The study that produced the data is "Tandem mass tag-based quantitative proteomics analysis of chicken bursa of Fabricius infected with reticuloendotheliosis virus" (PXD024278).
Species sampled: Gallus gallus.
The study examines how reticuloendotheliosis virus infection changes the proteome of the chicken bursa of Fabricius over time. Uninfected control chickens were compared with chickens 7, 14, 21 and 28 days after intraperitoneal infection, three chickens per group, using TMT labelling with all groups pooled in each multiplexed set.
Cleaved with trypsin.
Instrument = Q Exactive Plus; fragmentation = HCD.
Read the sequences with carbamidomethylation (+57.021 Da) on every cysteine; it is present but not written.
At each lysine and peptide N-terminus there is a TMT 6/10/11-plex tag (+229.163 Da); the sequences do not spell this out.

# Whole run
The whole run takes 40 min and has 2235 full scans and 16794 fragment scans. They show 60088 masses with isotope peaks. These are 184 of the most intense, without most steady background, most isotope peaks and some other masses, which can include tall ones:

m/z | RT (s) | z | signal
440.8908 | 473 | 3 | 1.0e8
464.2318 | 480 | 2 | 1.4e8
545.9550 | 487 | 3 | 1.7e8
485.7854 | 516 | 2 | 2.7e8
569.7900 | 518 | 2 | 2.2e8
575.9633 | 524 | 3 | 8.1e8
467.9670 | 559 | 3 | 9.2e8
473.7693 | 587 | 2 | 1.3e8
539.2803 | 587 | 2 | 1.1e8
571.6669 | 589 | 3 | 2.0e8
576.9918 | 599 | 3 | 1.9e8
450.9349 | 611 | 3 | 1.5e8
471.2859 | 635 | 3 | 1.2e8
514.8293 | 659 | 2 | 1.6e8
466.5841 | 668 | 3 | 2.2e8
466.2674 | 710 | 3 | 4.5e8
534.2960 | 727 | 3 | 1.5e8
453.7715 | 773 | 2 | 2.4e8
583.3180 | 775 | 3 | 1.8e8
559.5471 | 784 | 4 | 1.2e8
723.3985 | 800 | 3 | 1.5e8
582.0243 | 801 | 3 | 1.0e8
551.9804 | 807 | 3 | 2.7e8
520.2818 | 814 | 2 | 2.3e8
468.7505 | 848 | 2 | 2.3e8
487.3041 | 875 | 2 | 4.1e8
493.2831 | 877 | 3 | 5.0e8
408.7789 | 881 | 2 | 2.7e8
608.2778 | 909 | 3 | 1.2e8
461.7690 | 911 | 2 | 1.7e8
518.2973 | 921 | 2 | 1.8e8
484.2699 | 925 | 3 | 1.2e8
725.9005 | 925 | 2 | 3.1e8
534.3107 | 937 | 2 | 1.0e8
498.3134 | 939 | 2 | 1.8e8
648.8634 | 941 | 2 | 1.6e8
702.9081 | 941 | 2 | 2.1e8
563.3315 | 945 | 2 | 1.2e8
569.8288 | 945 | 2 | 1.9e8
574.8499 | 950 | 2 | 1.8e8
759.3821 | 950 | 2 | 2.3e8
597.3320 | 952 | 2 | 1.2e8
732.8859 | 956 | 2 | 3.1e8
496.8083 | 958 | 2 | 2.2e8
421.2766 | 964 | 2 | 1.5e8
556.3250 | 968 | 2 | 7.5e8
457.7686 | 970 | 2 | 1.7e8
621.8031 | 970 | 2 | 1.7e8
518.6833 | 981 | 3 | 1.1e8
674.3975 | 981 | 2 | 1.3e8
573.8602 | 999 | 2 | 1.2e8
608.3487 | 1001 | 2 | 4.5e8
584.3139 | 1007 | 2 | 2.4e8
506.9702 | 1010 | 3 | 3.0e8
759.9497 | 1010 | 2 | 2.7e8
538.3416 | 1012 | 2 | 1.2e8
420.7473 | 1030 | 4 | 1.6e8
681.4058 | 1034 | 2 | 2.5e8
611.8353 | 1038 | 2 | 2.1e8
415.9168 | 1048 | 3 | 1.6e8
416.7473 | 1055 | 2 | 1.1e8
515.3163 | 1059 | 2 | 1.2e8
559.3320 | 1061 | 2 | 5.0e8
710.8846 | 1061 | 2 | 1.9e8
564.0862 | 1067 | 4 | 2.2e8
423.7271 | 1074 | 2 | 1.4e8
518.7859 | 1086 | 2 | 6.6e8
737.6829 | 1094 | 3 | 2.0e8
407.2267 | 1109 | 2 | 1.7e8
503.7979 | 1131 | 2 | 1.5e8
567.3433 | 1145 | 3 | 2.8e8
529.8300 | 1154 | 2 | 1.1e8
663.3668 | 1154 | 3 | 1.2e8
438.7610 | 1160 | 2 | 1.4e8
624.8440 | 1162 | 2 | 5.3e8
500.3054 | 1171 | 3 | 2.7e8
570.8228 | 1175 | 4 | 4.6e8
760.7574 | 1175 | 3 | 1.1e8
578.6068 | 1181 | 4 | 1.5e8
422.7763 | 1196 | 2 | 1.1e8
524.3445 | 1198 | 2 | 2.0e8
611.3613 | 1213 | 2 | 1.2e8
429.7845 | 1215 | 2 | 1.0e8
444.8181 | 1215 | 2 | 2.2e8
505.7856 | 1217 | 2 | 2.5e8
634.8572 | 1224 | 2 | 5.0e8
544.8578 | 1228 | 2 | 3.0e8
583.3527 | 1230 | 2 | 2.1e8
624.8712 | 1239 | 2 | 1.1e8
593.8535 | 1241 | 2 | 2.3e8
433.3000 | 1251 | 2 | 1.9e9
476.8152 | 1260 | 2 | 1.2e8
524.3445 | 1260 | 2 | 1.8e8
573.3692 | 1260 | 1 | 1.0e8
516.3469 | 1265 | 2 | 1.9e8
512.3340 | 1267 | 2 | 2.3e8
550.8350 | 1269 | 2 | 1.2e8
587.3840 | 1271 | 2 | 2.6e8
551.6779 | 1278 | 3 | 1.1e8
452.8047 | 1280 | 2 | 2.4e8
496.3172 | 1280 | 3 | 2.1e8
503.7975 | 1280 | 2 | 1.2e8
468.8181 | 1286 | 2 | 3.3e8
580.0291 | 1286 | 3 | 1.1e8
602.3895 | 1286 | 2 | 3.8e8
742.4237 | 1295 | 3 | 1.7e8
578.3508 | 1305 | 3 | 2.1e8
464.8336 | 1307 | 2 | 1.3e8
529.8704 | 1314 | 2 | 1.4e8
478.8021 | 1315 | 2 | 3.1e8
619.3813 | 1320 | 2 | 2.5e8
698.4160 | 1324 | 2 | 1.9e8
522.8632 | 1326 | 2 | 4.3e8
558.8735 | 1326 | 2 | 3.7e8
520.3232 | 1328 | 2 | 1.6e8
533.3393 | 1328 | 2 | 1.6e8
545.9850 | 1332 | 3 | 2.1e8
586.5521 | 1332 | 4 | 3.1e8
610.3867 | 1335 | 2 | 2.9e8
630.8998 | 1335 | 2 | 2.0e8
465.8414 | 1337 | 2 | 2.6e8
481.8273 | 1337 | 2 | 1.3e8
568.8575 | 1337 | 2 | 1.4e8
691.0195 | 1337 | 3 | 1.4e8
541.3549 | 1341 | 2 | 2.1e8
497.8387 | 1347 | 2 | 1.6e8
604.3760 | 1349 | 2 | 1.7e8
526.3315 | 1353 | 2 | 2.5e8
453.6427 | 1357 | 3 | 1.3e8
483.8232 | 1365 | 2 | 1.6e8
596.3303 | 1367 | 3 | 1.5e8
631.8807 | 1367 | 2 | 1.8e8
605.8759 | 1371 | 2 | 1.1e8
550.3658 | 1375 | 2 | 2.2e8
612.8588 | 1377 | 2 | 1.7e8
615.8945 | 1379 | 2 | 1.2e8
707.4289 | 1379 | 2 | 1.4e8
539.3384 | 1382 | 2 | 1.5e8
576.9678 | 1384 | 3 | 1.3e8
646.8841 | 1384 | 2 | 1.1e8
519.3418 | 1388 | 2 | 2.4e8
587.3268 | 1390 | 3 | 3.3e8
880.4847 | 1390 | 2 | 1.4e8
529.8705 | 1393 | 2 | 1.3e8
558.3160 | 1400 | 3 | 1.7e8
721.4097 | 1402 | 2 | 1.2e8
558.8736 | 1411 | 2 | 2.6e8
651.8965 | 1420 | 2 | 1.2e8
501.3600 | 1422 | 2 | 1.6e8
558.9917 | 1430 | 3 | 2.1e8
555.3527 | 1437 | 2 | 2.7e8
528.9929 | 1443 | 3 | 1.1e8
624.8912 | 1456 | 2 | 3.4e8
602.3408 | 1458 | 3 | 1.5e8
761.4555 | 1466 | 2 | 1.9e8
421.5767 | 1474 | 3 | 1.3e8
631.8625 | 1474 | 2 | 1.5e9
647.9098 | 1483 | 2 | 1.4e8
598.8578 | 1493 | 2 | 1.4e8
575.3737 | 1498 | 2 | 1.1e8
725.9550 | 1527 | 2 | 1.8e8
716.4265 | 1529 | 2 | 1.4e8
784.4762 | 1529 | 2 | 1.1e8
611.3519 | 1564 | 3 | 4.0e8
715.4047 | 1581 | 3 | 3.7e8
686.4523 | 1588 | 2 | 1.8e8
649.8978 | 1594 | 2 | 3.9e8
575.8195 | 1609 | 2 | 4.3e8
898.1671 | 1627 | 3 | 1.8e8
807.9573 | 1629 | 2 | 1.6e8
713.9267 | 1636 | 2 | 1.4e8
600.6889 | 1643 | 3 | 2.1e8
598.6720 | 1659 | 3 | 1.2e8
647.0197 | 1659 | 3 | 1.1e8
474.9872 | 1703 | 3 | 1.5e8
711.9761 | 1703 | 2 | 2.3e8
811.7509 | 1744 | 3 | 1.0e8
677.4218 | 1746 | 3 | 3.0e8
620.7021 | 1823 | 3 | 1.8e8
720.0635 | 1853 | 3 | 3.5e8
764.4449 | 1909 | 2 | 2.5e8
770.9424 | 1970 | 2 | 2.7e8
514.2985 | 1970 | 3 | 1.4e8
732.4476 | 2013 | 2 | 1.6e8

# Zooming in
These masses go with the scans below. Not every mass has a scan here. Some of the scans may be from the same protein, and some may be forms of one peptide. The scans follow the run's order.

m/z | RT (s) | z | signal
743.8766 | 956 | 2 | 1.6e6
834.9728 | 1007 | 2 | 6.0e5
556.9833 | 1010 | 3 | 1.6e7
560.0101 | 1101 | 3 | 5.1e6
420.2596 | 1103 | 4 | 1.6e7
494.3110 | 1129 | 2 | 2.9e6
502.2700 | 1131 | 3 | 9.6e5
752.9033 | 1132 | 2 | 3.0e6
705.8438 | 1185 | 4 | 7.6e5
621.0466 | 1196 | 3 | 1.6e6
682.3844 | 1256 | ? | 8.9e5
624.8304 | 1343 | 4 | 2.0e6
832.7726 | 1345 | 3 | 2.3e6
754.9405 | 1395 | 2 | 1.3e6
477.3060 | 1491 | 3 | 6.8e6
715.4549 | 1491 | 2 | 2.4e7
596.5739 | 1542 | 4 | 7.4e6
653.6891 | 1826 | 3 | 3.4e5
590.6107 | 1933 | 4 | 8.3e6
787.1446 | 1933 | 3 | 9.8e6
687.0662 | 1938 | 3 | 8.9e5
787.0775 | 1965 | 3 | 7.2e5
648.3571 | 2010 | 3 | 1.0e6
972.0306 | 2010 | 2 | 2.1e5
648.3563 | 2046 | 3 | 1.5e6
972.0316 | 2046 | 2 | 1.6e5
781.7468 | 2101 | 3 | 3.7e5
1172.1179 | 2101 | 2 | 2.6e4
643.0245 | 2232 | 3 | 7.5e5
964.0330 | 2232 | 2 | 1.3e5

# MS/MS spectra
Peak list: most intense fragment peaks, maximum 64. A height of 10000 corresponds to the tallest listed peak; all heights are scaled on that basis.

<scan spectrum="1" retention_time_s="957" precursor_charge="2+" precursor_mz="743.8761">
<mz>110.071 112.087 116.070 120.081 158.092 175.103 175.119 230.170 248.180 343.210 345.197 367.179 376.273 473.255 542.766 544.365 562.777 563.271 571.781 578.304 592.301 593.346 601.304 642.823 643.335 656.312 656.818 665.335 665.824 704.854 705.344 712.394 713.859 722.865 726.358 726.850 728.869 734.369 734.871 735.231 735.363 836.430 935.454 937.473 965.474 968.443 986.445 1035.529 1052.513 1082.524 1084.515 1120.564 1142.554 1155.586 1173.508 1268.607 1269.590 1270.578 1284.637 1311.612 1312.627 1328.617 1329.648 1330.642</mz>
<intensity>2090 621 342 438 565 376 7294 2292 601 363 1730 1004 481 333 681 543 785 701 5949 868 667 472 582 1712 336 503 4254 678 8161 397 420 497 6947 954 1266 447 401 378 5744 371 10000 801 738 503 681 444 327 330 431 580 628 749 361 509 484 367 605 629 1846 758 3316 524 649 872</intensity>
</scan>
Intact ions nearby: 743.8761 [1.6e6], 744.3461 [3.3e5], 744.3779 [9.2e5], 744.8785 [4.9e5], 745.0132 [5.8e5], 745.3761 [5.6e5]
Rank 1: unidentified

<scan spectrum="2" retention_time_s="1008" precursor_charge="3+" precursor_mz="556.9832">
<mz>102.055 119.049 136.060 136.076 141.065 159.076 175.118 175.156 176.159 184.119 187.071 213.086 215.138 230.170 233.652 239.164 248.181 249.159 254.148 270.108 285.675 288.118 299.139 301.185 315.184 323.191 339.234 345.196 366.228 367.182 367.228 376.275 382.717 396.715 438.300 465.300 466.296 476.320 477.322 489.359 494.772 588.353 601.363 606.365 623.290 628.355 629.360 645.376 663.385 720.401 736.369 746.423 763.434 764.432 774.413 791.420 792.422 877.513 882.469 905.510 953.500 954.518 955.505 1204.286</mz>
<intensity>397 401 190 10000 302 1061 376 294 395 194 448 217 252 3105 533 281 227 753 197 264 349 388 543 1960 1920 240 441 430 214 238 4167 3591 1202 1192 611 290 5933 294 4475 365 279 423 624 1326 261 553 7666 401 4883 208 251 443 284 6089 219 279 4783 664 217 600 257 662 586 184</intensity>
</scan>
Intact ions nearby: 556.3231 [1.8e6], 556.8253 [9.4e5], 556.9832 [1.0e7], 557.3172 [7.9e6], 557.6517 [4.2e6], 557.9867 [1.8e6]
Rank 1: HVYYITGETK
Conf.: 0.99
Marked peaks:
| m/z | ion |
|---|---|
| 136.076 | imm. Y |
| 629.360 | b3 |
| 764.432 | y5 |
| 466.296 | b2 |
| 663.385 | y4 |
| 792.422 | b4 |
| 477.322 | y2 |
| 367.228 | b1 |
| 376.275 | y1 |
| 230.170 | tag ion |
| 315.184 | b3^2+ |
| 606.365 | y3 |
| 382.717 | y5^2+ |
| 396.715 | b4^2+ |
| 159.076 | int(TG) |
| 877.513 | y6 |
| 601.363 | a3 |
| 438.300 | a2 |
| 905.510 | b5 |
| 233.652 | b2^2+ |
| 187.071 | int(GE) |
| 746.423 | y5-H2O |
| 339.234 | a1 |
| 588.353 | y3-H2O |
| 645.376 | y4-H2O |
| 102.055 | imm. E |
| 288.118 | int(TGE) |
| 141.065 | int(TG-H2O) |
| 239.164 | y2^2+ |
| 494.772 | b6-H2O^2+ |
| 270.108 | int(TGE-H2O) |
| 215.138 | int(IT) |
| 323.191 | y4-H2O^2+ |
| 774.413 | b4-H2O |
| 184.119 | b1^2+ |

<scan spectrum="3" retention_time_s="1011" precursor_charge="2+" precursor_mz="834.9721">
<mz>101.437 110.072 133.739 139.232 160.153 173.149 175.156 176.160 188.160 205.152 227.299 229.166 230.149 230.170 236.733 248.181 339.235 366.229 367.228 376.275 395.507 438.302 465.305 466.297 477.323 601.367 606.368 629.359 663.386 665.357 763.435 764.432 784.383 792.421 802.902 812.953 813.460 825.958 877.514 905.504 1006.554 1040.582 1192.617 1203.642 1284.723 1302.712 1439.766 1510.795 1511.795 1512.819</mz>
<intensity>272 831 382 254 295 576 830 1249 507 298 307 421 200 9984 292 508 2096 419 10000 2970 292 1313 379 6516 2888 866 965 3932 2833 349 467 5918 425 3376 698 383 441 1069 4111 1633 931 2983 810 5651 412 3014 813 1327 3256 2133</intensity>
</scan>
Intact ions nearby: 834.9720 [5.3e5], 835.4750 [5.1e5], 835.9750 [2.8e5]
The same neutral mass as scan 2, in a different charge state and at about the same time. The peaks in common include that scan's b4, b5, y1, y2, y3, y4, y5 and y6.
Rank 1: HVYYITGETK
Conf.: 0.99
Marked peaks:
| m/z | ion |
|---|---|
| 367.228 | b1 |
| 230.170 | tag ion |
| 466.297 | b2 |
| 764.432 | y5 |
| 1203.642 | y8 |
| 877.514 | y6 |
| 629.359 | b3 |
| 792.421 | b4 |
| 1302.712 | y9 |
| 1040.582 | y7 |
| 376.275 | y1 |
| 477.323 | y2 |
| 663.386 | y4 |
| 339.235 | a1 |
| 905.504 | b5 |
| 438.302 | a2 |
| 825.958 | p-H2O^2+ |
| 606.368 | y3 |
| 1006.554 | b6 |
| 601.367 | a3 |
| 110.072 | imm. H |
| 1192.617 | b8 |

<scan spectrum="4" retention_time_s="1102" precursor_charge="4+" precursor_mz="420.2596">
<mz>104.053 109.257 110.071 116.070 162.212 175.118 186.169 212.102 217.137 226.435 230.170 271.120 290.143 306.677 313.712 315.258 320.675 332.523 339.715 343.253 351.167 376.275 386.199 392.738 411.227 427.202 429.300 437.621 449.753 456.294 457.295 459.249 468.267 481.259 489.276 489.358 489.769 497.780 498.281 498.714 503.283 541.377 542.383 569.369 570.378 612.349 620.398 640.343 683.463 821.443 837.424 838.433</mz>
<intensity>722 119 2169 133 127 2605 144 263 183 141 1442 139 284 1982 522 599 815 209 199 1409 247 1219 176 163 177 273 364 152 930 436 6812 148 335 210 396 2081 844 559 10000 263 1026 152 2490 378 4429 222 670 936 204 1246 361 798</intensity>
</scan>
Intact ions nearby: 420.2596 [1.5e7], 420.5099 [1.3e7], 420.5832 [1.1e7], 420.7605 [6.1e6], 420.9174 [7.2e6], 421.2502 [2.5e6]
Rank 1: INLIPNKHDR
Conf.: 0.99
Marked peaks:
| m/z | ion |
|---|---|
| 498.281 | y6^2+ |
| 457.295 | b2 |
| 570.378 | b3 |
| 175.118 | y1 |
| 542.383 | a3 |
| 110.071 | imm. H |
| 230.170 | tag ion |
| 343.253 | b1 |
| 821.443 | int(PNKHD) |
| 449.753 | y5^2+ |
| 489.769 | y6-NH3^2+ |
| 315.258 | a1 |
| 489.276 | y6-H2O^2+ |
| 429.300 | a2 |
| 290.143 | y2 |
| 427.202 | y3 |
| 212.102 | int(PN) |
| 332.523 | y6^3+ |
| 683.463 | b4 |
| 392.738 | y4^2+ |

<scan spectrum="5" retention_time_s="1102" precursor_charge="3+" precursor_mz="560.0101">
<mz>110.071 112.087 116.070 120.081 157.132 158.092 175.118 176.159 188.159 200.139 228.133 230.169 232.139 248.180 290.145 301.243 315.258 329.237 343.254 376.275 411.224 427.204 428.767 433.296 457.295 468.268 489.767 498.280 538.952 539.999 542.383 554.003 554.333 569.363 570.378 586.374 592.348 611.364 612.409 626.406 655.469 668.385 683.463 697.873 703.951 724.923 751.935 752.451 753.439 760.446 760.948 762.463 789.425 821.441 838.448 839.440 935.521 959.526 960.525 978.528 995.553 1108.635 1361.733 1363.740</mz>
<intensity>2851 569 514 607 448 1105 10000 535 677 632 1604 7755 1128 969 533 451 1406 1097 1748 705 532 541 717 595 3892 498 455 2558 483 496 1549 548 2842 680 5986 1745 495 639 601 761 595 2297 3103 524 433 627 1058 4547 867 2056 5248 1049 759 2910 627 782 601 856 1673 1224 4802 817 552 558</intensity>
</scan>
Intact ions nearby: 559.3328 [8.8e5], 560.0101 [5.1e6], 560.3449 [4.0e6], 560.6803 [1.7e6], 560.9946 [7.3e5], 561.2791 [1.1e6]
The same neutral mass as scan 4, in a different charge state and at about the same time. Shared peaks include scan 4's b1, b2, b3, b4, y1, y2, y3 and y6^2+.
Rank 1: INLIPNKHDR
Conf.: 0.99
Marked peaks:
| m/z | ion |
|---|---|
| 175.118 | y1 |
| 230.169 | tag ion |
| 570.378 | b3 |
| 995.553 | y6 |
| 752.451 | b9^2+ |
| 457.295 | b2 |
| 683.463 | b4 |
| 821.441 | int(PNKHD) |
| 110.071 | imm. H |
| 554.333 | p-NH3^3+ |
| 498.280 | y6^2+ |
| 668.385 | y9^2+ |
| 343.254 | b1 |
| 228.133 | int(NL) |
| 542.383 | a3 |
| 315.258 | a1 |
| 978.528 | y6-NH3 |
| 158.092 | y1-NH3 |
| 1108.635 | y7 |
| 626.406 | b7^2+ |
| 611.364 | y8^2+ |
| 200.139 | int(NL-CO) |
| 655.469 | a4 |
| 112.087 | imm. R-NH3 |
| 554.003 | p-H2O^3+ |
| 427.204 | y3 |
| 290.145 | y2 |
| 489.767 | y6-NH3^2+ |

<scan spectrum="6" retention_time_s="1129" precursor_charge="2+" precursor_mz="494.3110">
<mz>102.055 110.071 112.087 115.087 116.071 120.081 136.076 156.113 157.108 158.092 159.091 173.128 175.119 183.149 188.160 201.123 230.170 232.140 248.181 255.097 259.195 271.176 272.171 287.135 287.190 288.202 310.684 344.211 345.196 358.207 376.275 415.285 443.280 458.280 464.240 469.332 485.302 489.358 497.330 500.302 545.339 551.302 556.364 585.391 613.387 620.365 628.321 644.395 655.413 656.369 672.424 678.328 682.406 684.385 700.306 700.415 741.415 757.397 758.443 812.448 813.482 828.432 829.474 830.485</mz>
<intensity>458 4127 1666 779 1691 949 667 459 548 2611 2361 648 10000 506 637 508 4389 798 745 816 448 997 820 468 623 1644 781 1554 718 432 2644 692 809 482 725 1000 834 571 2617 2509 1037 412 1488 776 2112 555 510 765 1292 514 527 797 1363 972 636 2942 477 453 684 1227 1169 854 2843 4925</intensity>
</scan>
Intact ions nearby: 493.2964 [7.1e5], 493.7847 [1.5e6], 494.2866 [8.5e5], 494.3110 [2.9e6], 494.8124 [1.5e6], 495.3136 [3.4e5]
Rank 1: NVGLSLR
Conf.: 0.85
Marked peaks:
| m/z | ion |
|---|---|
| 175.119 | y1 |
| 230.170 | tag ion |
| 700.415 | b5 |
| 158.092 | y1-NH3 |
| 500.302 | b3 |
| 613.387 | b4 |
| 112.087 | imm. R-NH3 |
| 288.202 | y2 |
| 344.211 | b1 |
| 682.406 | b5-H2O |
| 545.339 | y5 |
| 271.176 | y2-NH3 |
| 485.302 | p-H2O^2+ |
| 443.280 | b2 |
| 585.391 | a4 |
| 415.285 | a2 |
| 157.108 | y1-H2O |
| 672.424 | a5 |
| 358.207 | y3-NH3 |

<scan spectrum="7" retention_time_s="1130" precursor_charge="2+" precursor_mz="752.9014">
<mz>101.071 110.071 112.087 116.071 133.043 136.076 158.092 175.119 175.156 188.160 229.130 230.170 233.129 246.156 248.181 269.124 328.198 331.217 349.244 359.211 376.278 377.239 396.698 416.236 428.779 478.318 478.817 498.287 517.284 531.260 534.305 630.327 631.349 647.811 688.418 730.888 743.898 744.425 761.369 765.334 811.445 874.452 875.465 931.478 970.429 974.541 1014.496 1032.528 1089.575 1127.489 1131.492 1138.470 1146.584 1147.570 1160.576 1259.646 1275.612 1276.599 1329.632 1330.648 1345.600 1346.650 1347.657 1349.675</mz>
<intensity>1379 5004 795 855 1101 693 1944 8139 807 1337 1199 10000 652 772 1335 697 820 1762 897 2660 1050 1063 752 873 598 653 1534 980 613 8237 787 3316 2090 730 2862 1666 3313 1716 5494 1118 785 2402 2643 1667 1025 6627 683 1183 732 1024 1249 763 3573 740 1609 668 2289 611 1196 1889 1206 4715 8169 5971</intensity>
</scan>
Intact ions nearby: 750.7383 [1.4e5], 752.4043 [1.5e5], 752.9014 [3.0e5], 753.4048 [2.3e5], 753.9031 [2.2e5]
Rank 1: EGDVMIGTQVAR
Conf.: 0.99
Marked peaks:
| m/z | ion |
|---|---|
| 230.170 | tag ion |
| 531.260 | b3 |
| 175.119 | y1 |
| 974.541 | y9 |
| 761.369 | b5 |
| 1146.584 | y11 |
| 630.327 | b4 |
| 743.898 | p-H2O^2+ |
| 359.211 | b1 |
| 875.465 | y8 |
| 874.452 | b6 |
| 631.349 | y6 |
| 158.092 | y1-NH3 |
| 331.217 | a1 |
| 744.425 | y7 |
| 931.478 | b7 |
| 1160.576 | b9 |
| 101.071 | imm. Q |
| 229.130 | y2-NH3 |
| 1032.528 | b8 |
| 416.236 | b2 |
| 328.198 | y3-NH3 |
| 112.087 | imm. R-NH3 |
| 246.156 | y2 |
| 1089.575 | y10 |
| 1259.646 | b10 |

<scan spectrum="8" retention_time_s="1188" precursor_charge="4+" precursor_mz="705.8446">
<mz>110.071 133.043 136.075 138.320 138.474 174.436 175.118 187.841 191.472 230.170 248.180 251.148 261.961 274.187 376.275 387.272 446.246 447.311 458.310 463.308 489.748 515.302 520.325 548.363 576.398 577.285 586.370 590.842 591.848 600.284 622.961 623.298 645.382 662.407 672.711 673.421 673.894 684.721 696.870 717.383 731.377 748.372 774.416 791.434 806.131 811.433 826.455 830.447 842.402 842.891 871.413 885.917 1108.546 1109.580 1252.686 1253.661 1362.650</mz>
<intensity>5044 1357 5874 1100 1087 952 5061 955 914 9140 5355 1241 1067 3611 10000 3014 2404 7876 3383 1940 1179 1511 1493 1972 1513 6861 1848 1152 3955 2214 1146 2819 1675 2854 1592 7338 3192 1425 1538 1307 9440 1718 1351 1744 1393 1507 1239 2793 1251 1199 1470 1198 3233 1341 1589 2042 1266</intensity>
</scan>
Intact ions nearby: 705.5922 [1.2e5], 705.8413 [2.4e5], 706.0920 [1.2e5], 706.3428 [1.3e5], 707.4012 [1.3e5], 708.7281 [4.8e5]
Rank 1: DGLTDVYN(deam)HIHMGNCAENTAK selected as M+1
Conf.: 0.90
Marked peaks:
| m/z | ion |
|---|---|
| 376.275 | y1 |
| 731.377 | b5 |
| 230.170 | tag ion |
| 447.311 | y2 |
| 136.075 | imm. Y |
| 110.071 | imm. H |
| 1108.546 | b8 |
| 662.407 | y4 |
| 623.298 | b9^2+ |
| 830.447 | b6 |
| 548.363 | y3 |
| 791.434 | y5 |
| 748.372 | b11^2+ |
| 645.382 | y4-NH3 |
| 515.302 | b3 |
| 133.043 | imm. C(cam) |
| 774.416 | y5-NH3 |
| 842.402 | b13^2+ |

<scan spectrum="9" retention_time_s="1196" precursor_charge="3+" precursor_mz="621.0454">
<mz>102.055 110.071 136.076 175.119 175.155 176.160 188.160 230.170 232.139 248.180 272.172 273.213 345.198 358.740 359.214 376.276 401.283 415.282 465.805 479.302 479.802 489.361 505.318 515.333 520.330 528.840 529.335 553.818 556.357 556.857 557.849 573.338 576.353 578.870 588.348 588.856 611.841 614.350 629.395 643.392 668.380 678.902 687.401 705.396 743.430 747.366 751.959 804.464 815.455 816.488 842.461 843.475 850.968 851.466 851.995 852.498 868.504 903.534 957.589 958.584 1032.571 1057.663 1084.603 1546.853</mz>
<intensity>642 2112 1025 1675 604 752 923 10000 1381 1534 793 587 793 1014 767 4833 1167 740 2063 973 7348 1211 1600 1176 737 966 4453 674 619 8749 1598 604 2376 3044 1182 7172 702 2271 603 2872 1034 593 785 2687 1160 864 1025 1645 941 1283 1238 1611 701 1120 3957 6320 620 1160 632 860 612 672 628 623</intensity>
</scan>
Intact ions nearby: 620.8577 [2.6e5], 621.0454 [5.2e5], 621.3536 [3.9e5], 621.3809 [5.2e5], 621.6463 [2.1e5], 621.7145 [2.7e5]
Rank 1: EKLEVVEAEK
Conf.: 0.99
Marked peaks:
| m/z | ion |
|---|---|
| 230.170 | tag ion |
| 479.802 | b4^2+ |
| 376.276 | y1 |
| 529.335 | b5^2+ |
| 578.870 | b6^2+ |
| 643.392 | b7^2+ |
| 705.396 | y4 |
| 576.353 | y3 |
| 804.464 | y5 |
| 505.318 | y2 |
| 743.430 | b9^2+ |
| 903.534 | y6 |
| 751.959 | y9^2+ |
| 358.740 | b2^2+ |
| 958.584 | b4 |
| 359.214 | b1 |
| 415.282 | b3^2+ |
| 520.330 | b5-H2O^2+ |
| 1057.663 | b5 |
| 102.055 | imm. E |
| 1032.571 | y7 |
| 573.338 | y8^2+ |
| 678.902 | b8^2+ |

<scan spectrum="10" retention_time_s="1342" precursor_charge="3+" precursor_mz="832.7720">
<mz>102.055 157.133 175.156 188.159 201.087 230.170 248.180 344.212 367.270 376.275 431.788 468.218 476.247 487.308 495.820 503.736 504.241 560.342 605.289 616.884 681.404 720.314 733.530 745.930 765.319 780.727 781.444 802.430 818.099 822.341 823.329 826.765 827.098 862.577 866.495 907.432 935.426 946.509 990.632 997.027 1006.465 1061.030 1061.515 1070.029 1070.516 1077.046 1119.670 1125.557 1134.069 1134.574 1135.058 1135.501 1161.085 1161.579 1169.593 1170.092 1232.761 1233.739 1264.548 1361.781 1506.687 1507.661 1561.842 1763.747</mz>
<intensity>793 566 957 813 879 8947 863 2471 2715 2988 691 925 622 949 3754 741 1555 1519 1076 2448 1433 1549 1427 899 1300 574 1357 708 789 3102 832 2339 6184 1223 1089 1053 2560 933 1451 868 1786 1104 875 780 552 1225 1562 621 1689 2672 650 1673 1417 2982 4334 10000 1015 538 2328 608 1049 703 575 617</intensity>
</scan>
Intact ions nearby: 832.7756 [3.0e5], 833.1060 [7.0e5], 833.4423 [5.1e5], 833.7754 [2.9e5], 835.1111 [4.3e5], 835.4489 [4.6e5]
Rank 1: NCTCGLAEELEQEKK
Conf.: 0.99
Marked peaks:
| m/z | ion |
|---|---|
| 230.170 | tag ion |
| 827.098 | p-NH3^3+ |
| 495.820 | y4^2+ |
| 822.341 | b5 |
| 376.275 | y1 |
| 367.270 | y2^2+ |
| 935.426 | b6 |
| 344.212 | b1 |
| 616.884 | y6^2+ |
| 826.765 | p-H2O^3+ |
| 1264.548 | b9 |
| 1006.465 | b7 |
| 1135.501 | b8 |
| 1119.670 | y5 |
| 504.241 | b2 |
| 560.342 | y5^2+ |
| 990.632 | y4 |
| 681.404 | y7^2+ |
| 733.530 | y2 |
| 781.444 | y9^2+ |
| 765.319 | b4 |
| 1077.046 | y14^2+ |
| 862.577 | y3 |
| 1061.030 | b14^2+ |
| 866.495 | y11^2+ |
| 605.289 | b3 |
| 907.432 | a6 |
| 1506.687 | b11 |
| 1232.761 | y6 |
| 487.308 | y4-NH3^2+ |
| 946.509 | y12^2+ |
| 745.930 | y8^2+ |
| 201.087 | int(AE) |
| 997.027 | y13^2+ |
| 102.055 | imm. E |
| 431.788 | y3^2+ |
| 476.247 | a2 |

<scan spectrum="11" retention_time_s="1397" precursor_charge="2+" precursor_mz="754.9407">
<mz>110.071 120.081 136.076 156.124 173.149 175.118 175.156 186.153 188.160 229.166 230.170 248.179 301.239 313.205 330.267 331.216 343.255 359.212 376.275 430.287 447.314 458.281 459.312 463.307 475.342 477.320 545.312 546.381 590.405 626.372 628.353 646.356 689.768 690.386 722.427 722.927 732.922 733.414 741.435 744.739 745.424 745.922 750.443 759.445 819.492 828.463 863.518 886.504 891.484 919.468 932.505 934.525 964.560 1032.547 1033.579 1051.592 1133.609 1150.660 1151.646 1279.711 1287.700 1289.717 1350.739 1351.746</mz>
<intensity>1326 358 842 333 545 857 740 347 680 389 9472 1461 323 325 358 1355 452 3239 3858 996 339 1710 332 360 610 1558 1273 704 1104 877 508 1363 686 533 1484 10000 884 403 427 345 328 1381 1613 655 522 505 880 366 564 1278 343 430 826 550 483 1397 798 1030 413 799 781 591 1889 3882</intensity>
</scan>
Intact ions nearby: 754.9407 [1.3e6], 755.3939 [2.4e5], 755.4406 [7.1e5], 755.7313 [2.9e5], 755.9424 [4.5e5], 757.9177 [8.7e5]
Rank 1: EVSTLCLTK
Conf.: 0.99
Marked peaks:
| m/z | ion |
|---|---|
| 230.170 | tag ion |
| 376.275 | y1 |
| 359.212 | b1 |
| 458.281 | b2 |
| 750.443 | y4 |
| 477.320 | y2 |
| 1051.592 | y7 |
| 745.922 | p-H2O^2+ |
| 646.356 | b4 |
| 331.216 | a1 |
| 919.468 | b6 |
| 545.312 | b3 |
| 590.405 | y3 |
| 1150.660 | y8 |
| 430.287 | a2 |
| 863.518 | y5 |
| 964.560 | y6 |
| 1133.609 | b8 |
| 759.445 | b5 |
| 1032.547 | b7 |
| 628.353 | b4-H2O |
| 1033.579 | y7-H2O |
| 741.435 | b5-H2O |
| 733.414 | y4-NH3 |
| 459.312 | y2-H2O |

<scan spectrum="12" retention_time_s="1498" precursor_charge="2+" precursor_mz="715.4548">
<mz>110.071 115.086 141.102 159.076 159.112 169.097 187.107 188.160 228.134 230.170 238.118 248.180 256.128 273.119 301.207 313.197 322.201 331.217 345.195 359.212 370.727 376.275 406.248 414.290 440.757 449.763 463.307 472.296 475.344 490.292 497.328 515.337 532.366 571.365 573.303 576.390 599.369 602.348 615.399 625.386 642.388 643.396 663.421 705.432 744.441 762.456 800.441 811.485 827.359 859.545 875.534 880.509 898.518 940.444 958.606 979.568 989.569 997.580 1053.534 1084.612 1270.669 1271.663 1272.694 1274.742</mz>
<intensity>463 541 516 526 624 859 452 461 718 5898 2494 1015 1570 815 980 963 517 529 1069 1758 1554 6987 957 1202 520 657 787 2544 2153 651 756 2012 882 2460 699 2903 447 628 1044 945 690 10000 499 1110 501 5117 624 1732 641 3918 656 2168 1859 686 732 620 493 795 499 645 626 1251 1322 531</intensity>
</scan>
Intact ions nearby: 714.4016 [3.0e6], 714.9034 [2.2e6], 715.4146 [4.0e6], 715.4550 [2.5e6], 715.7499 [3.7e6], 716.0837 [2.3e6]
Rank 1: EIVPVTVSK
Conf.: 0.98
Marked peaks:
| m/z | ion |
|---|---|
| 376.275 | y1 |
| 230.170 | tag ion |
| 859.545 | y6 |
| 472.296 | b2 |
| 571.365 | b3 |
| 359.212 | b1 |
| 463.307 | y2 |
| 958.606 | y7 |
| 331.217 | a1 |
| 663.421 | y4 |

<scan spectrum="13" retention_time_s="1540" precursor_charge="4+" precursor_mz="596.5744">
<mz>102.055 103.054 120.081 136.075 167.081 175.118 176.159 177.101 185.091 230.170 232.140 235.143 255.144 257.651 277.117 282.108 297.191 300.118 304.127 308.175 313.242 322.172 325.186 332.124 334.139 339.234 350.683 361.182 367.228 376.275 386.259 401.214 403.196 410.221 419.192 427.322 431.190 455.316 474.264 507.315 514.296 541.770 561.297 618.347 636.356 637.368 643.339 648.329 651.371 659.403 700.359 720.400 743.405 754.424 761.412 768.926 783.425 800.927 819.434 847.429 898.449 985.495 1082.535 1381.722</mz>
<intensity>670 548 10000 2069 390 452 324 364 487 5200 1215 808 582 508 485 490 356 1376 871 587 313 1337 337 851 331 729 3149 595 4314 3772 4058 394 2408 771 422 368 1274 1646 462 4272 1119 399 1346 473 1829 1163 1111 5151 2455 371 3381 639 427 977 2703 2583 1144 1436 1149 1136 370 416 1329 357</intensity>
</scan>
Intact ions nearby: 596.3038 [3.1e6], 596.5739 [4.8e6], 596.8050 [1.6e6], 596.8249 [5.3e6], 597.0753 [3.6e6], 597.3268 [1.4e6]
Rank 1: HFEGFPKPSDFEMK
Conf.: 0.99
Marked peaks:
| m/z | ion |
|---|---|
| 120.081 | imm. F |
| 230.170 | tag ion |
| 367.228 | b1 |
| 507.315 | y2 |
| 376.275 | y1 |
| 700.359 | b4 |
| 350.683 | b4^2+ |
| 768.926 | y9^2+ |
| 651.371 | b7^2+ |
| 636.356 | y3 |
| 455.316 | int(PK) |
| 800.927 | b10^2+ |
| 300.118 | int(PSD) |
| 322.172 | b3^2+ |
| 1082.535 | y7 |
| 431.190 | int(EGFP) |
| 819.434 | a5 |
| 783.425 | y4 |
| 847.429 | b5 |
| 514.296 | b2 |
| 643.339 | b3 |
| 754.424 | int(PKPSD) |
| 339.234 | a1 |
| 102.055 | imm. E |
| 720.400 | y8^2+ |
| 257.651 | b2^2+ |
| 282.108 | int(PSD-H2O) |
| 185.091 | int(PS) |
| 277.117 | int(FE) |
| 618.347 | y3-H2O |
| 541.770 | y7^2+ |
| 167.081 | int(PS-H2O) |
| 659.403 | int(GFPK) |
| 898.449 | y5 |
| 427.322 | int(PK-CO) |
| 334.139 | int(FEG) |

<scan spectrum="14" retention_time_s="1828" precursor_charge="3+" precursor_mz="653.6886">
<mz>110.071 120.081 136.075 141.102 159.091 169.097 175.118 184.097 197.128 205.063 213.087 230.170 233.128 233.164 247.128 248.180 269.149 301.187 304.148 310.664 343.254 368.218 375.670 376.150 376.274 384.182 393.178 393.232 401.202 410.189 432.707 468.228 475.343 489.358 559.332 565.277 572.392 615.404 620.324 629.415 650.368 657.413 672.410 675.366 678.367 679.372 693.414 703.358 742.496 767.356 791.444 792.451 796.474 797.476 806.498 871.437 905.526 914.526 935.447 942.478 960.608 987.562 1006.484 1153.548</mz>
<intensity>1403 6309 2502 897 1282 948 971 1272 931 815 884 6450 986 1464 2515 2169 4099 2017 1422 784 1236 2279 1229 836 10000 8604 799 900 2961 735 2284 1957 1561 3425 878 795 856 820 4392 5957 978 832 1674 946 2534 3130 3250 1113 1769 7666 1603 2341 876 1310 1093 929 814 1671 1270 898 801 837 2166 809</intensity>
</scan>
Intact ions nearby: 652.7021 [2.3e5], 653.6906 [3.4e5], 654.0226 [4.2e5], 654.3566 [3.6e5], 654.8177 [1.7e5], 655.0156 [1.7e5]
Rank 1: FENM(ox)PAAFIGM(ox)LK
Conf.: 0.99
Marked peaks:
| m/z | ion |
|---|---|
| 376.274 | y1 |
| 767.356 | b4 |
| 230.170 | tag ion |
| 120.081 | imm. F |
| 629.415 | y4-CH4SO |
| 620.324 | b3 |
| 489.358 | y2 |
| 693.414 | y4 |
| 1006.484 | b7 |
| 742.496 | y5-CH4SO |
| 935.447 | b6 |
| 703.358 | b4-CH4SO |
| 806.498 | y5 |
| 572.392 | y3-CH4SO |
| 1153.548 | b8 |
| 960.608 | y7-CH4SO |

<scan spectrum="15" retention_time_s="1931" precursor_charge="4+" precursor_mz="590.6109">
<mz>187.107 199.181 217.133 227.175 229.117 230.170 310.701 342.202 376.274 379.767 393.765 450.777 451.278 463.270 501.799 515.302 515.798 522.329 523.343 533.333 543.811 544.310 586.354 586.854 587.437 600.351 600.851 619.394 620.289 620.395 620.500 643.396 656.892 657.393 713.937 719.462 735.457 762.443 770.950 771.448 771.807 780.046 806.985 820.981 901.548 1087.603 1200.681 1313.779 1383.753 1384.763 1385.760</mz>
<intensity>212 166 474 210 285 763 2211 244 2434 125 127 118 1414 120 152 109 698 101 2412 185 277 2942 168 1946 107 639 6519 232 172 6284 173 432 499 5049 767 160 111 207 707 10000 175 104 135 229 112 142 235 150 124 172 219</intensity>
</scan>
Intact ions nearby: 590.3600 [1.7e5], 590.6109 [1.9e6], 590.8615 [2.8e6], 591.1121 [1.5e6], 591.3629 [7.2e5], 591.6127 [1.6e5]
Rank 1: KAQDEGLLLDVVPFK
Conf.: 0.99
Marked peaks:
| m/z | ion |
|---|---|
| 771.448 | b10^2+ |
| 600.851 | b7^2+ |
| 620.395 | y3 |
| 657.393 | b8^2+ |
| 544.310 | b6^2+ |
| 376.274 | y1 |
| 523.343 | y2 |
| 310.701 | y3^2+ |
| 451.278 | b4^2+ |
| 713.937 | b9^2+ |
| 230.170 | tag ion |
| 515.798 | b5^2+ |
| 229.117 | int(LD) |
| 342.202 | int(LLD) |
| 820.981 | b11^2+ |
| 227.175 | int(LL) |
| 762.443 | b10-H2O^2+ |
| 586.354 | p-NH3^4+ |
| 199.181 | int(LL-CO) |
| 719.462 | y4 |
| 1313.779 | b8 |
| 1087.603 | b6 |
| 393.765 | b3^2+ |
| 901.548 | b4 |

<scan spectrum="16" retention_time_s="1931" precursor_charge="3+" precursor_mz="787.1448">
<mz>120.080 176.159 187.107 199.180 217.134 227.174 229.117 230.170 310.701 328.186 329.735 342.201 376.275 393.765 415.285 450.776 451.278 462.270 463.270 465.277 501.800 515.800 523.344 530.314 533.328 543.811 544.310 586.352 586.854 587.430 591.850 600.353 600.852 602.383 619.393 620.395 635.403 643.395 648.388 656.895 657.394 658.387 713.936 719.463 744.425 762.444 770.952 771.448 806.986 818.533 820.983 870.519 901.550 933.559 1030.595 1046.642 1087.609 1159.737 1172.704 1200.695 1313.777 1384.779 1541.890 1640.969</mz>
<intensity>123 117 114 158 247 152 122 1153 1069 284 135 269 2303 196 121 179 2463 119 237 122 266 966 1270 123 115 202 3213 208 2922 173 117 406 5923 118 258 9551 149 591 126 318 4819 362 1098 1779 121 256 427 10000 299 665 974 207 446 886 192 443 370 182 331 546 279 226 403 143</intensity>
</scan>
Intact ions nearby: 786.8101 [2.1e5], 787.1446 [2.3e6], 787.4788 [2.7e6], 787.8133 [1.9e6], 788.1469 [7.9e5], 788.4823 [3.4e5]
The same neutral mass as scan 15, at another charge and at about the same time. Shared peaks include that scan's b9^2+, b10^2+, b11^2+, y1, y2, y3, y3^2+ and y4.
Rank 1: KAQDEGLLLDVVPFK
Conf.: 0.99
Marked peaks:
| m/z | ion |
|---|---|
| 771.448 | b10^2+ |
| 620.395 | y3 |
| 600.852 | b7^2+ |
| 657.394 | b8^2+ |
| 544.310 | b6^2+ |
| 451.278 | b4^2+ |
| 376.275 | y1 |
| 719.463 | y4 |
| 523.344 | y2 |
| 230.170 | tag ion |
| 713.936 | b9^2+ |
| 310.701 | y3^2+ |
| 820.983 | b11^2+ |
| 515.800 | b5^2+ |
| 933.559 | y6 |
| 818.533 | y5 |
| 1200.695 | b7 |
| 901.550 | b4 |
| 1046.642 | y7 |
| 1541.890 | b10 |
| 1087.609 | b6 |
| 1172.704 | a7 |
| 328.186 | int(LDV) |
| 1313.777 | b8 |
| 342.201 | int(LLD) |
| 762.444 | b10-H2O^2+ |
| 870.519 | b12^2+ |
| 393.765 | b3^2+ |
| 1030.595 | b5 |
| 1159.737 | y8 |
| 587.430 | b1 |
| 199.180 | int(LL-CO) |
| 227.174 | int(LL) |
| 1640.969 | b11 |
| 329.735 | b2^2+ |
| 648.388 | b8-H2O^2+ |
| 120.080 | imm. F |
| 229.117 | int(LD) |
| 602.383 | y3-H2O |
| 591.850 | b7-H2O^2+ |

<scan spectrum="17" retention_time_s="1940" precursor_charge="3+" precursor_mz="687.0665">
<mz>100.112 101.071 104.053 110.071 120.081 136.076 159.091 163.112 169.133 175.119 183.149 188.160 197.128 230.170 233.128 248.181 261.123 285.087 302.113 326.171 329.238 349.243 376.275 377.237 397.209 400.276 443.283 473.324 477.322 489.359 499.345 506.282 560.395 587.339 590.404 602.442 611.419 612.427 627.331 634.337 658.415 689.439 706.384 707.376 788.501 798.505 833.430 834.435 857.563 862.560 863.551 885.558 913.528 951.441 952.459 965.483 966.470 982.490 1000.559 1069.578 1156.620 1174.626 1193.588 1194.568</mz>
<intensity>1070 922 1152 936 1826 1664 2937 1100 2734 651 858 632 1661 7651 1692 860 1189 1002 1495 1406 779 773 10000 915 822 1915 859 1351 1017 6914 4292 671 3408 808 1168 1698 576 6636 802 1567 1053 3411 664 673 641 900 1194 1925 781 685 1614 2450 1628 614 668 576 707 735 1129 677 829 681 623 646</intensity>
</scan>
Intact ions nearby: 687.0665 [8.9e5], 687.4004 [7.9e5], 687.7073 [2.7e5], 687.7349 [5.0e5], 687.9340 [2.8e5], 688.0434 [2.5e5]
Rank 1: VAVIWDSSSPVEALK
Conf.: 0.99
Marked peaks:
| m/z | ion |
|---|---|
| 376.275 | y1 |
| 230.170 | tag ion |
| 489.359 | y2 |
| 612.427 | b4 |
| 499.345 | b3 |
| 689.439 | y4 |
| 560.395 | y3 |
| 159.091 | imm. W |
| 169.133 | int(PV-CO) |
| 885.558 | y6 |
| 400.276 | b2 |
| 197.128 | int(PV) |
| 913.528 | b6 |
| 302.113 | int(WD) |
| 326.171 | int(PVE) |
| 1000.559 | b7 |
| 798.505 | b5 |
| 443.283 | y6^2+ |
| 1156.620 | b9-H2O |
| 397.209 | int(PVEA) |
| 329.238 | b1 |
| 1174.626 | b9 |
| 1069.578 | b8-H2O |
| 788.501 | y5 |

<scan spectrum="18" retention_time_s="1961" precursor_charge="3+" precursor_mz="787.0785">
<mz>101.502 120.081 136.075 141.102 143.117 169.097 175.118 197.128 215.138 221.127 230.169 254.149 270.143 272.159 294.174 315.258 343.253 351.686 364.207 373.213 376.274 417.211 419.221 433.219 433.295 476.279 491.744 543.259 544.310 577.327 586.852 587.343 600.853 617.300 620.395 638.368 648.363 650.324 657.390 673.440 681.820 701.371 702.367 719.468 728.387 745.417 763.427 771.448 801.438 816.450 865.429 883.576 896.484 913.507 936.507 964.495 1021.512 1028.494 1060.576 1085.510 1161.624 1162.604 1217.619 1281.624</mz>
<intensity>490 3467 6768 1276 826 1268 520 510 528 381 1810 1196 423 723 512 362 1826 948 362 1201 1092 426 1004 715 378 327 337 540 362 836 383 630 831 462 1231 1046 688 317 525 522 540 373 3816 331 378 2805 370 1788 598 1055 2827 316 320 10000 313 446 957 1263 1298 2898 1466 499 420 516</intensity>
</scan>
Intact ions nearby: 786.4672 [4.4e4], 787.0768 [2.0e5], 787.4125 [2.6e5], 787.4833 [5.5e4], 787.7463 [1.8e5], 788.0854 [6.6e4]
Rank 1: LPM(ox)DYYGITFPAPATLTSR
Conf.: 0.99
Marked peaks:
| m/z | ion |
|---|---|
| 913.507 | y9 |
| 136.075 | imm. Y |
| 702.367 | b4 |
| 120.081 | imm. F |
| 1085.510 | b7 |
| 865.429 | b5 |
| 745.417 | y7 |
| 343.253 | b1 |
| 230.169 | tag ion |
| 1161.624 | y11 |
| 1060.576 | y10 |
| 141.102 | int(PA-CO) |
| 169.097 | int(PA) |
| 1028.494 | b6 |
| 373.213 | y7^2+ |
| 254.149 | int(GIT-H2O) |
| 816.450 | y8 |
| 638.368 | b4-CH4SO |
| 1021.512 | b7-CH4SO |
| 577.327 | y5 |
| 272.159 | int(GIT) |
| 648.363 | y6 |
| 587.343 | b3 |
| 215.138 | int(IT) |
| 175.118 | y1 |
| 1281.624 | b9-H2O |
| 197.128 | int(IT-H2O) |
| 964.495 | b6-CH4SO |
| 417.211 | int(TFPA) |
| 270.143 | int(PAT) |
| 728.387 | y7-NH3 |
| 315.258 | a1 |
| 364.207 | y7-H2O^2+ |
| 476.279 | y4 |
| 896.484 | y9-NH3 |

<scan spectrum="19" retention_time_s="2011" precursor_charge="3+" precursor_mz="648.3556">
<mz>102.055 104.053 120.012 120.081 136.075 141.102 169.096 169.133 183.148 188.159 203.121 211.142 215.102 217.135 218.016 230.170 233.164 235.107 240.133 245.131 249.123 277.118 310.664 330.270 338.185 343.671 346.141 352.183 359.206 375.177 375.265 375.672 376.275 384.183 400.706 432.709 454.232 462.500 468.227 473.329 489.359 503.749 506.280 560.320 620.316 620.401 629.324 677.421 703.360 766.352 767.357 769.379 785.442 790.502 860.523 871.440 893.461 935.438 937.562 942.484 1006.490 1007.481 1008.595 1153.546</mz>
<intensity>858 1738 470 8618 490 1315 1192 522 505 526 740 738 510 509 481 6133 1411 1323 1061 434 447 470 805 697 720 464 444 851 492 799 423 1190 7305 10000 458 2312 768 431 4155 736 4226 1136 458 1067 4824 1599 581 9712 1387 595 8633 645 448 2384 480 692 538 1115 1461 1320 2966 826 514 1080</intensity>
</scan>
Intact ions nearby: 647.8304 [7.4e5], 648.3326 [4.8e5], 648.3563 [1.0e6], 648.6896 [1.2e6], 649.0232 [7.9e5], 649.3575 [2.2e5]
Compared with scan 14, this peptide measures about 16.00 Da lighter. Recurring here: scan 14's b3, b4, b6, b7, b8, y1 and y2. Moved by the same mass: that scan's y4 to 677.421, y5 to 790.502.
Rank 1: FENM(ox)PAAFIGMLK
Conf.: 0.99
Marked peaks:
| m/z | ion |
|---|---|
| 677.421 | y4 |
| 767.357 | b4 |
| 120.081 | imm. F |
| 376.275 | y1 |
| 230.170 | tag ion |
| 620.316 | b3 |
| 489.359 | y2 |
| 1006.490 | b7 |
| 790.502 | y5 |
| 104.053 | imm. M |
| 620.401 | y3 |
| 937.562 | y6 |
| 703.360 | b4-CH4SO |
| 942.484 | b7-CH4SO |
| 141.102 | int(PA-CO) |
| 169.096 | int(PA) |
| 935.438 | b6 |
| 1153.546 | b8 |
| 240.133 | int(PAA) |
| 102.055 | imm. E |
| 1008.595 | y7 |
| 217.135 | int(ML-CO) |
| 506.280 | b2 |
| 245.131 | int(ML) |

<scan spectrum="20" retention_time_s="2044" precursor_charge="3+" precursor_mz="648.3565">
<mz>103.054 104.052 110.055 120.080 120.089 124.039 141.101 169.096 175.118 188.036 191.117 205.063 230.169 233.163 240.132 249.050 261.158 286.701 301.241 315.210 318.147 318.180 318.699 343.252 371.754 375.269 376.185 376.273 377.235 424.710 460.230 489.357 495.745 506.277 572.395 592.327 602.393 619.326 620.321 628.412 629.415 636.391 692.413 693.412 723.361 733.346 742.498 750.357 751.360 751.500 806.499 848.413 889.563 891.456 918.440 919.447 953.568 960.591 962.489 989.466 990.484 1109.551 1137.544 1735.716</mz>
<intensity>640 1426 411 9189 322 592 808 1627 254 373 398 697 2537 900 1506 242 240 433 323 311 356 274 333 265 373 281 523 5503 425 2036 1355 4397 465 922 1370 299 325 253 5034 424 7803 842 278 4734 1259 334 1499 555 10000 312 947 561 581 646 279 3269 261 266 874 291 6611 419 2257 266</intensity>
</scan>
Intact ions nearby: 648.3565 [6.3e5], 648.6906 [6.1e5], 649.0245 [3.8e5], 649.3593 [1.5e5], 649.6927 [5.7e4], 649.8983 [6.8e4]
Same precursor as scan 19. A modification may sit on another residue here, which would move the fragments between the two sites. The peaks in common include that scan's b2, b3, y1 and y2.
Rank 1: FENMPAAFIGM(ox)LK
Conf.: 0.99
Marked peaks:
| m/z | ion |
|---|---|
| 751.360 | b4 |
| 120.080 | imm. F |
| 629.415 | y4-CH4SO |
| 990.484 | b7 |
| 376.273 | y1 |
| 620.321 | b3 |
| 693.412 | y4 |
| 489.357 | y2 |
| 919.447 | b6 |
| 230.169 | tag ion |
| 1137.544 | b8 |
| 169.096 | int(PA) |
| 240.132 | int(PAA) |
| 742.498 | y5-CH4SO |
| 104.052 | imm. M |
| 572.395 | y3-CH4SO |
| 723.361 | a4 |
| 806.499 | y5 |
| 506.277 | b2 |
| 233.163 | int(FI-CO) |
| 962.489 | a7 |
| 636.391 | y3 |
| 141.101 | int(PA-CO) |
| 205.063 | int(GM(ox)) |
| 891.456 | a6 |
| 889.563 | y6-CH4SO |
| 848.413 | b5 |
| 286.701 | y3-CH4SO^2+ |
| 377.235 | b1 |
| 1109.551 | a8 |
| 318.147 | int(IGM(ox)) |
| 733.346 | b4-H2O |
| 318.699 | y3^2+ |
| 592.327 | a3 |
| 318.180 | int(FIG) |
| 953.568 | y6 |
| 261.158 | int(FI) |

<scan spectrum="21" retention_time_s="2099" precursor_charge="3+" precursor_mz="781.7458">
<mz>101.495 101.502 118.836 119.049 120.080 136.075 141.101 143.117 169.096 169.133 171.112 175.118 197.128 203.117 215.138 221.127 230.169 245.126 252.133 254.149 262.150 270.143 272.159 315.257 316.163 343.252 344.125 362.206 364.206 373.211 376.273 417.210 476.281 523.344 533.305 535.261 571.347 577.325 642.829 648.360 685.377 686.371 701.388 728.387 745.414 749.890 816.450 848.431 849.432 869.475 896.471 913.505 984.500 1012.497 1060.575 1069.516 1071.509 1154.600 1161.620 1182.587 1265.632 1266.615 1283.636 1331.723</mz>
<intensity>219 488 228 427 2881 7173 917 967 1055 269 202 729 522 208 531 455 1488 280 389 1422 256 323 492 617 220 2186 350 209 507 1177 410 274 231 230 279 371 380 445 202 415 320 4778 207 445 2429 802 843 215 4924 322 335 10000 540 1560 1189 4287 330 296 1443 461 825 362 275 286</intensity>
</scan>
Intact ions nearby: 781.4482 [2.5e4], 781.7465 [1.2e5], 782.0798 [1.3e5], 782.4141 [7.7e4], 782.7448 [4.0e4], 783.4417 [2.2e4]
Compared with scan 18, this peptide measures about 16.00 Da lighter. Shared peaks include scan 18's y5, y6, y7, y7^2+, y8, y9, y10 and y11. Moved by the same mass: scan 18's b3 to 571.347, b4 to 686.371, b5 to 849.432, b6 to 1012.497, b7 to 1069.516.
Rank 1: LPMDYYGITFPAPATLTSR
Conf.: 0.99
Marked peaks:
| m/z | ion |
|---|---|
| 913.505 | y9 |
| 136.075 | imm. Y |
| 849.432 | b5 |
| 686.371 | b4 |
| 1069.516 | b7 |
| 120.080 | imm. F |
| 745.414 | y7 |
| 343.252 | b1 |
| 1012.497 | b6 |
| 230.169 | tag ion |
| 1161.620 | y11 |
| 254.149 | int(GIT-H2O) |
| 1060.575 | y10 |
| 373.211 | y7^2+ |
| 169.096 | int(PA) |
| 143.117 | int(GI-CO) |
| 141.101 | int(PA-CO) |
| 816.450 | y8 |
| 1265.632 | b9-H2O |
| 175.118 | y1 |
| 315.257 | a1 |
| 984.500 | a6 |
| 215.138 | int(IT) |
| 197.128 | int(IT-H2O) |
| 364.206 | y7-H2O^2+ |
| 272.159 | int(GIT) |
| 1182.587 | b8 |
| 728.387 | y7-NH3 |
| 577.325 | y5 |
| 648.360 | y6 |
| 252.133 | int(PAT-H2O) |
| 571.347 | b3 |
| 344.125 | int(PMD) |
| 896.471 | y9-NH3 |
| 270.143 | int(PAT) |
| 1154.600 | a8 |
| 1331.723 | y13 |
| 245.126 | y2-NH3 |
| 1283.636 | b9 |
| 417.210 | int(TFPA) |
| 262.150 | y2 |
| 476.281 | y4 |
| 316.163 | int(FPA) |
| 362.206 | int(ITF) |
| 171.112 | int(GI) |

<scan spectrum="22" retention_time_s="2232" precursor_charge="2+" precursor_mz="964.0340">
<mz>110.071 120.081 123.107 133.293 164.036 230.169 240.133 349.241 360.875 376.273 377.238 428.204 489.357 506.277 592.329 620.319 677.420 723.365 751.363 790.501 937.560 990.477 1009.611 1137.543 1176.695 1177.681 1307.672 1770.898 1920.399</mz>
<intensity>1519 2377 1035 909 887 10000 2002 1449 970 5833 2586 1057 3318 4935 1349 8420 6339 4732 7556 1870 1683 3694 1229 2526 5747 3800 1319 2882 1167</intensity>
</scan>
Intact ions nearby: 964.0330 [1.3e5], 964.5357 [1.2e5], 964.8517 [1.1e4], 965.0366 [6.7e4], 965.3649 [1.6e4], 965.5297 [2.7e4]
Against scan 19, this peptide measures about 15.99 Da lighter. The peaks in common include scan 19's b2, b3, y1, y2, y4, y5 and y6. Moved by the same mass: that scan's b4 to 751.363, b7 to 990.477, b8 to 1137.543.
Rank 1: FENMPAAFIGMLK
Conf.: 0.99
Marked peaks:
| m/z | ion |
|---|---|
| 230.169 | tag ion |
| 620.319 | b3 |
| 751.363 | b4 |
| 677.420 | y4 |
| 376.273 | y1 |
| 1176.695 | y9 |
| 506.277 | b2 |
| 723.365 | a4 |
| 990.477 | b7 |
| 489.357 | y2 |
| 377.238 | b1 |
| 1137.543 | b8 |
| 120.081 | imm. F |
| 240.133 | int(PAA) |
| 790.501 | y5 |
| 937.560 | y6 |
| 349.241 | a1 |
| 592.329 | a3 |
| 1307.672 | b10 |

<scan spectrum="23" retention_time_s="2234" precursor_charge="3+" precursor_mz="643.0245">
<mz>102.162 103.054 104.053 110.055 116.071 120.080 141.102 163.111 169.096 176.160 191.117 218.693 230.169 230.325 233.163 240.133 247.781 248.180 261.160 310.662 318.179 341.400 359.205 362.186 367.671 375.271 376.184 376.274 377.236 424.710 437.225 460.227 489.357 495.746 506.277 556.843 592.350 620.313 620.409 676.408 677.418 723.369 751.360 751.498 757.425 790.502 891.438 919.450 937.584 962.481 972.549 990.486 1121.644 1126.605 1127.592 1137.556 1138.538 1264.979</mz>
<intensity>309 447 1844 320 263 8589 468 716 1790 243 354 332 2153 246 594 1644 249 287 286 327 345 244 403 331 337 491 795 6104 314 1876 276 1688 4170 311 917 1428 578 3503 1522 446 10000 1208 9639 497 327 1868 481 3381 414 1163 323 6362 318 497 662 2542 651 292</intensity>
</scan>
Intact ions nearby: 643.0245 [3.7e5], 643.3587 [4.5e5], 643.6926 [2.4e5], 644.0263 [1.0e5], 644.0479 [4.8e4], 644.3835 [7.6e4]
Same neutral mass as scan 22, at another charge and at about the same time. Shared peaks include that scan's b2, b4, b7, b8, y1, y2, y4 and y5.
Rank 1: FENMPAAFIGMLK
Conf.: 0.99
Marked peaks:
| m/z | ion |
|---|---|
| 677.418 | y4 |
| 751.360 | b4 |
| 120.080 | imm. F |
| 990.486 | b7 |
| 376.274 | y1 |
| 489.357 | y2 |
| 919.450 | b6 |
| 1137.556 | b8 |
| 230.169 | tag ion |
| 790.502 | y5 |
| 104.053 | imm. M |
| 169.096 | int(PA) |
| 240.133 | int(PAA) |
| 723.369 | a4 |
| 506.277 | b2 |
| 233.163 | int(FI-CO) |
| 141.102 | int(PA-CO) |
| 318.179 | int(FIG) |
| 377.236 | b1 |
| 261.160 | int(FI) |

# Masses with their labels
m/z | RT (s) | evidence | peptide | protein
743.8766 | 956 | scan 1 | unknown | -
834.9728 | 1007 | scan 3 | HVYYITGETK | HSP90AA1
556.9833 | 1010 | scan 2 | HVYYITGETK | HSP90AA1
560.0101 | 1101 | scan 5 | INLIPNKHDR | HSP90AA1
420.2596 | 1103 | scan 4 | INLIPNKHDR | HSP90AA1
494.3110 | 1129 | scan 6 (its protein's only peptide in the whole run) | NVGLSLR | PTK2B (rests on one peptide)
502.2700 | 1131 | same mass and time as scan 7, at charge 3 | EGDVMIGTQVAR | PTGR1
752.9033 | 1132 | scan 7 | EGDVMIGTQVAR | PTGR1
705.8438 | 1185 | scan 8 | DGLTDVYN(deam)HIHMGNCAENTAK selected as M+1 | ACAT1
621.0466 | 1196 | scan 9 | EKLEVVEAEK | PPP1R19L
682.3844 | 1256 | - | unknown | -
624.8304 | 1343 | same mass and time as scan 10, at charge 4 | NCTCGLAEELEQEKK | CIAPIN1
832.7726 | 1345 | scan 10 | NCTCGLAEELEQEKK | CIAPIN1
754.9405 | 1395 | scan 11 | EVSTLCLTK | PPP1R19L
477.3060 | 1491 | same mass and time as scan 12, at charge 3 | EIVPVTVSK | ACAT1
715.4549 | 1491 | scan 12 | EIVPVTVSK | ACAT1
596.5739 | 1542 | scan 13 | HFEGFPKPSDFEMK | PTGR1
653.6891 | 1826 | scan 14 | FENM(ox)PAAFIGM(ox)LK | PTGR1
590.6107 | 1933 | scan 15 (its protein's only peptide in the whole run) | KAQDEGLLLDVVPFK | HADHB (rests on one peptide)
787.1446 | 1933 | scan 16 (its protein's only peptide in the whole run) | KAQDEGLLLDVVPFK | HADHB (rests on one peptide)
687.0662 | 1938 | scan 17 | VAVIWDSSSPVEALK | CIAPIN1
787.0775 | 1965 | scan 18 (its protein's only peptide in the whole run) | LPM(ox)DYYGITFPAPATLTSR | UBAP2 (rests on one peptide)
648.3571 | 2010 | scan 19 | FENM(ox)PAAFIGMLK | PTGR1
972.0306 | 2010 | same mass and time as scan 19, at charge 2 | FENM(ox)PAAFIGMLK | PTGR1
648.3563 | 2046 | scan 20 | FENMPAAFIGM(ox)LK | PTGR1
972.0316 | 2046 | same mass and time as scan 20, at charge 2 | FENMPAAFIGM(ox)LK | PTGR1
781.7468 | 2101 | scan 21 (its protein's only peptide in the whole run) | LPMDYYGITFPAPATLTSR | UBAP2 (rests on one peptide)
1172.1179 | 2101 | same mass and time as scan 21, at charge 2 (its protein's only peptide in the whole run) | LPMDYYGITFPAPATLTSR | UBAP2 (rests on one peptide)
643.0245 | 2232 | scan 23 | FENMPAAFIGMLK | PTGR1
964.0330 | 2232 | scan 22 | FENMPAAFIGMLK | PTGR1

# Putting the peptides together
- Scans 2, 3, 4 and 5: 2 peptides of Heat shock protein HSP 90-alpha (HSP90AA1, P11501). These scans cover residues 77-86 and 486-495 of its 728 residues.
- Scans 7, 13, 14, 19, 20, 22 and 23: 3 peptides of Prostaglandin reductase 1 (PTGR1, A0A8V0XV85). These scans cover residues 60-73, 108-119 and 354-366 of its 377 residues.
- Scans 8 and 12: 2 peptides of acetyl-CoA C-acetyltransferase (ACAT1, A0A8V0XE68). These scans cover residues 176-196 and 228-236 of its 421 residues.
- Scans 9 and 11: 2 peptides of Neurabin-1 (PPP1R19L, A0A8V0ZMJ8). These scans cover residues 755-764 and 991-999 of its 1364 residues.
- Scans 10 and 17: 2 peptides of Anamorsin (CIAPIN1, Q5ZJA2). These scans cover residues 12-26 and 248-262 of its 306 residues.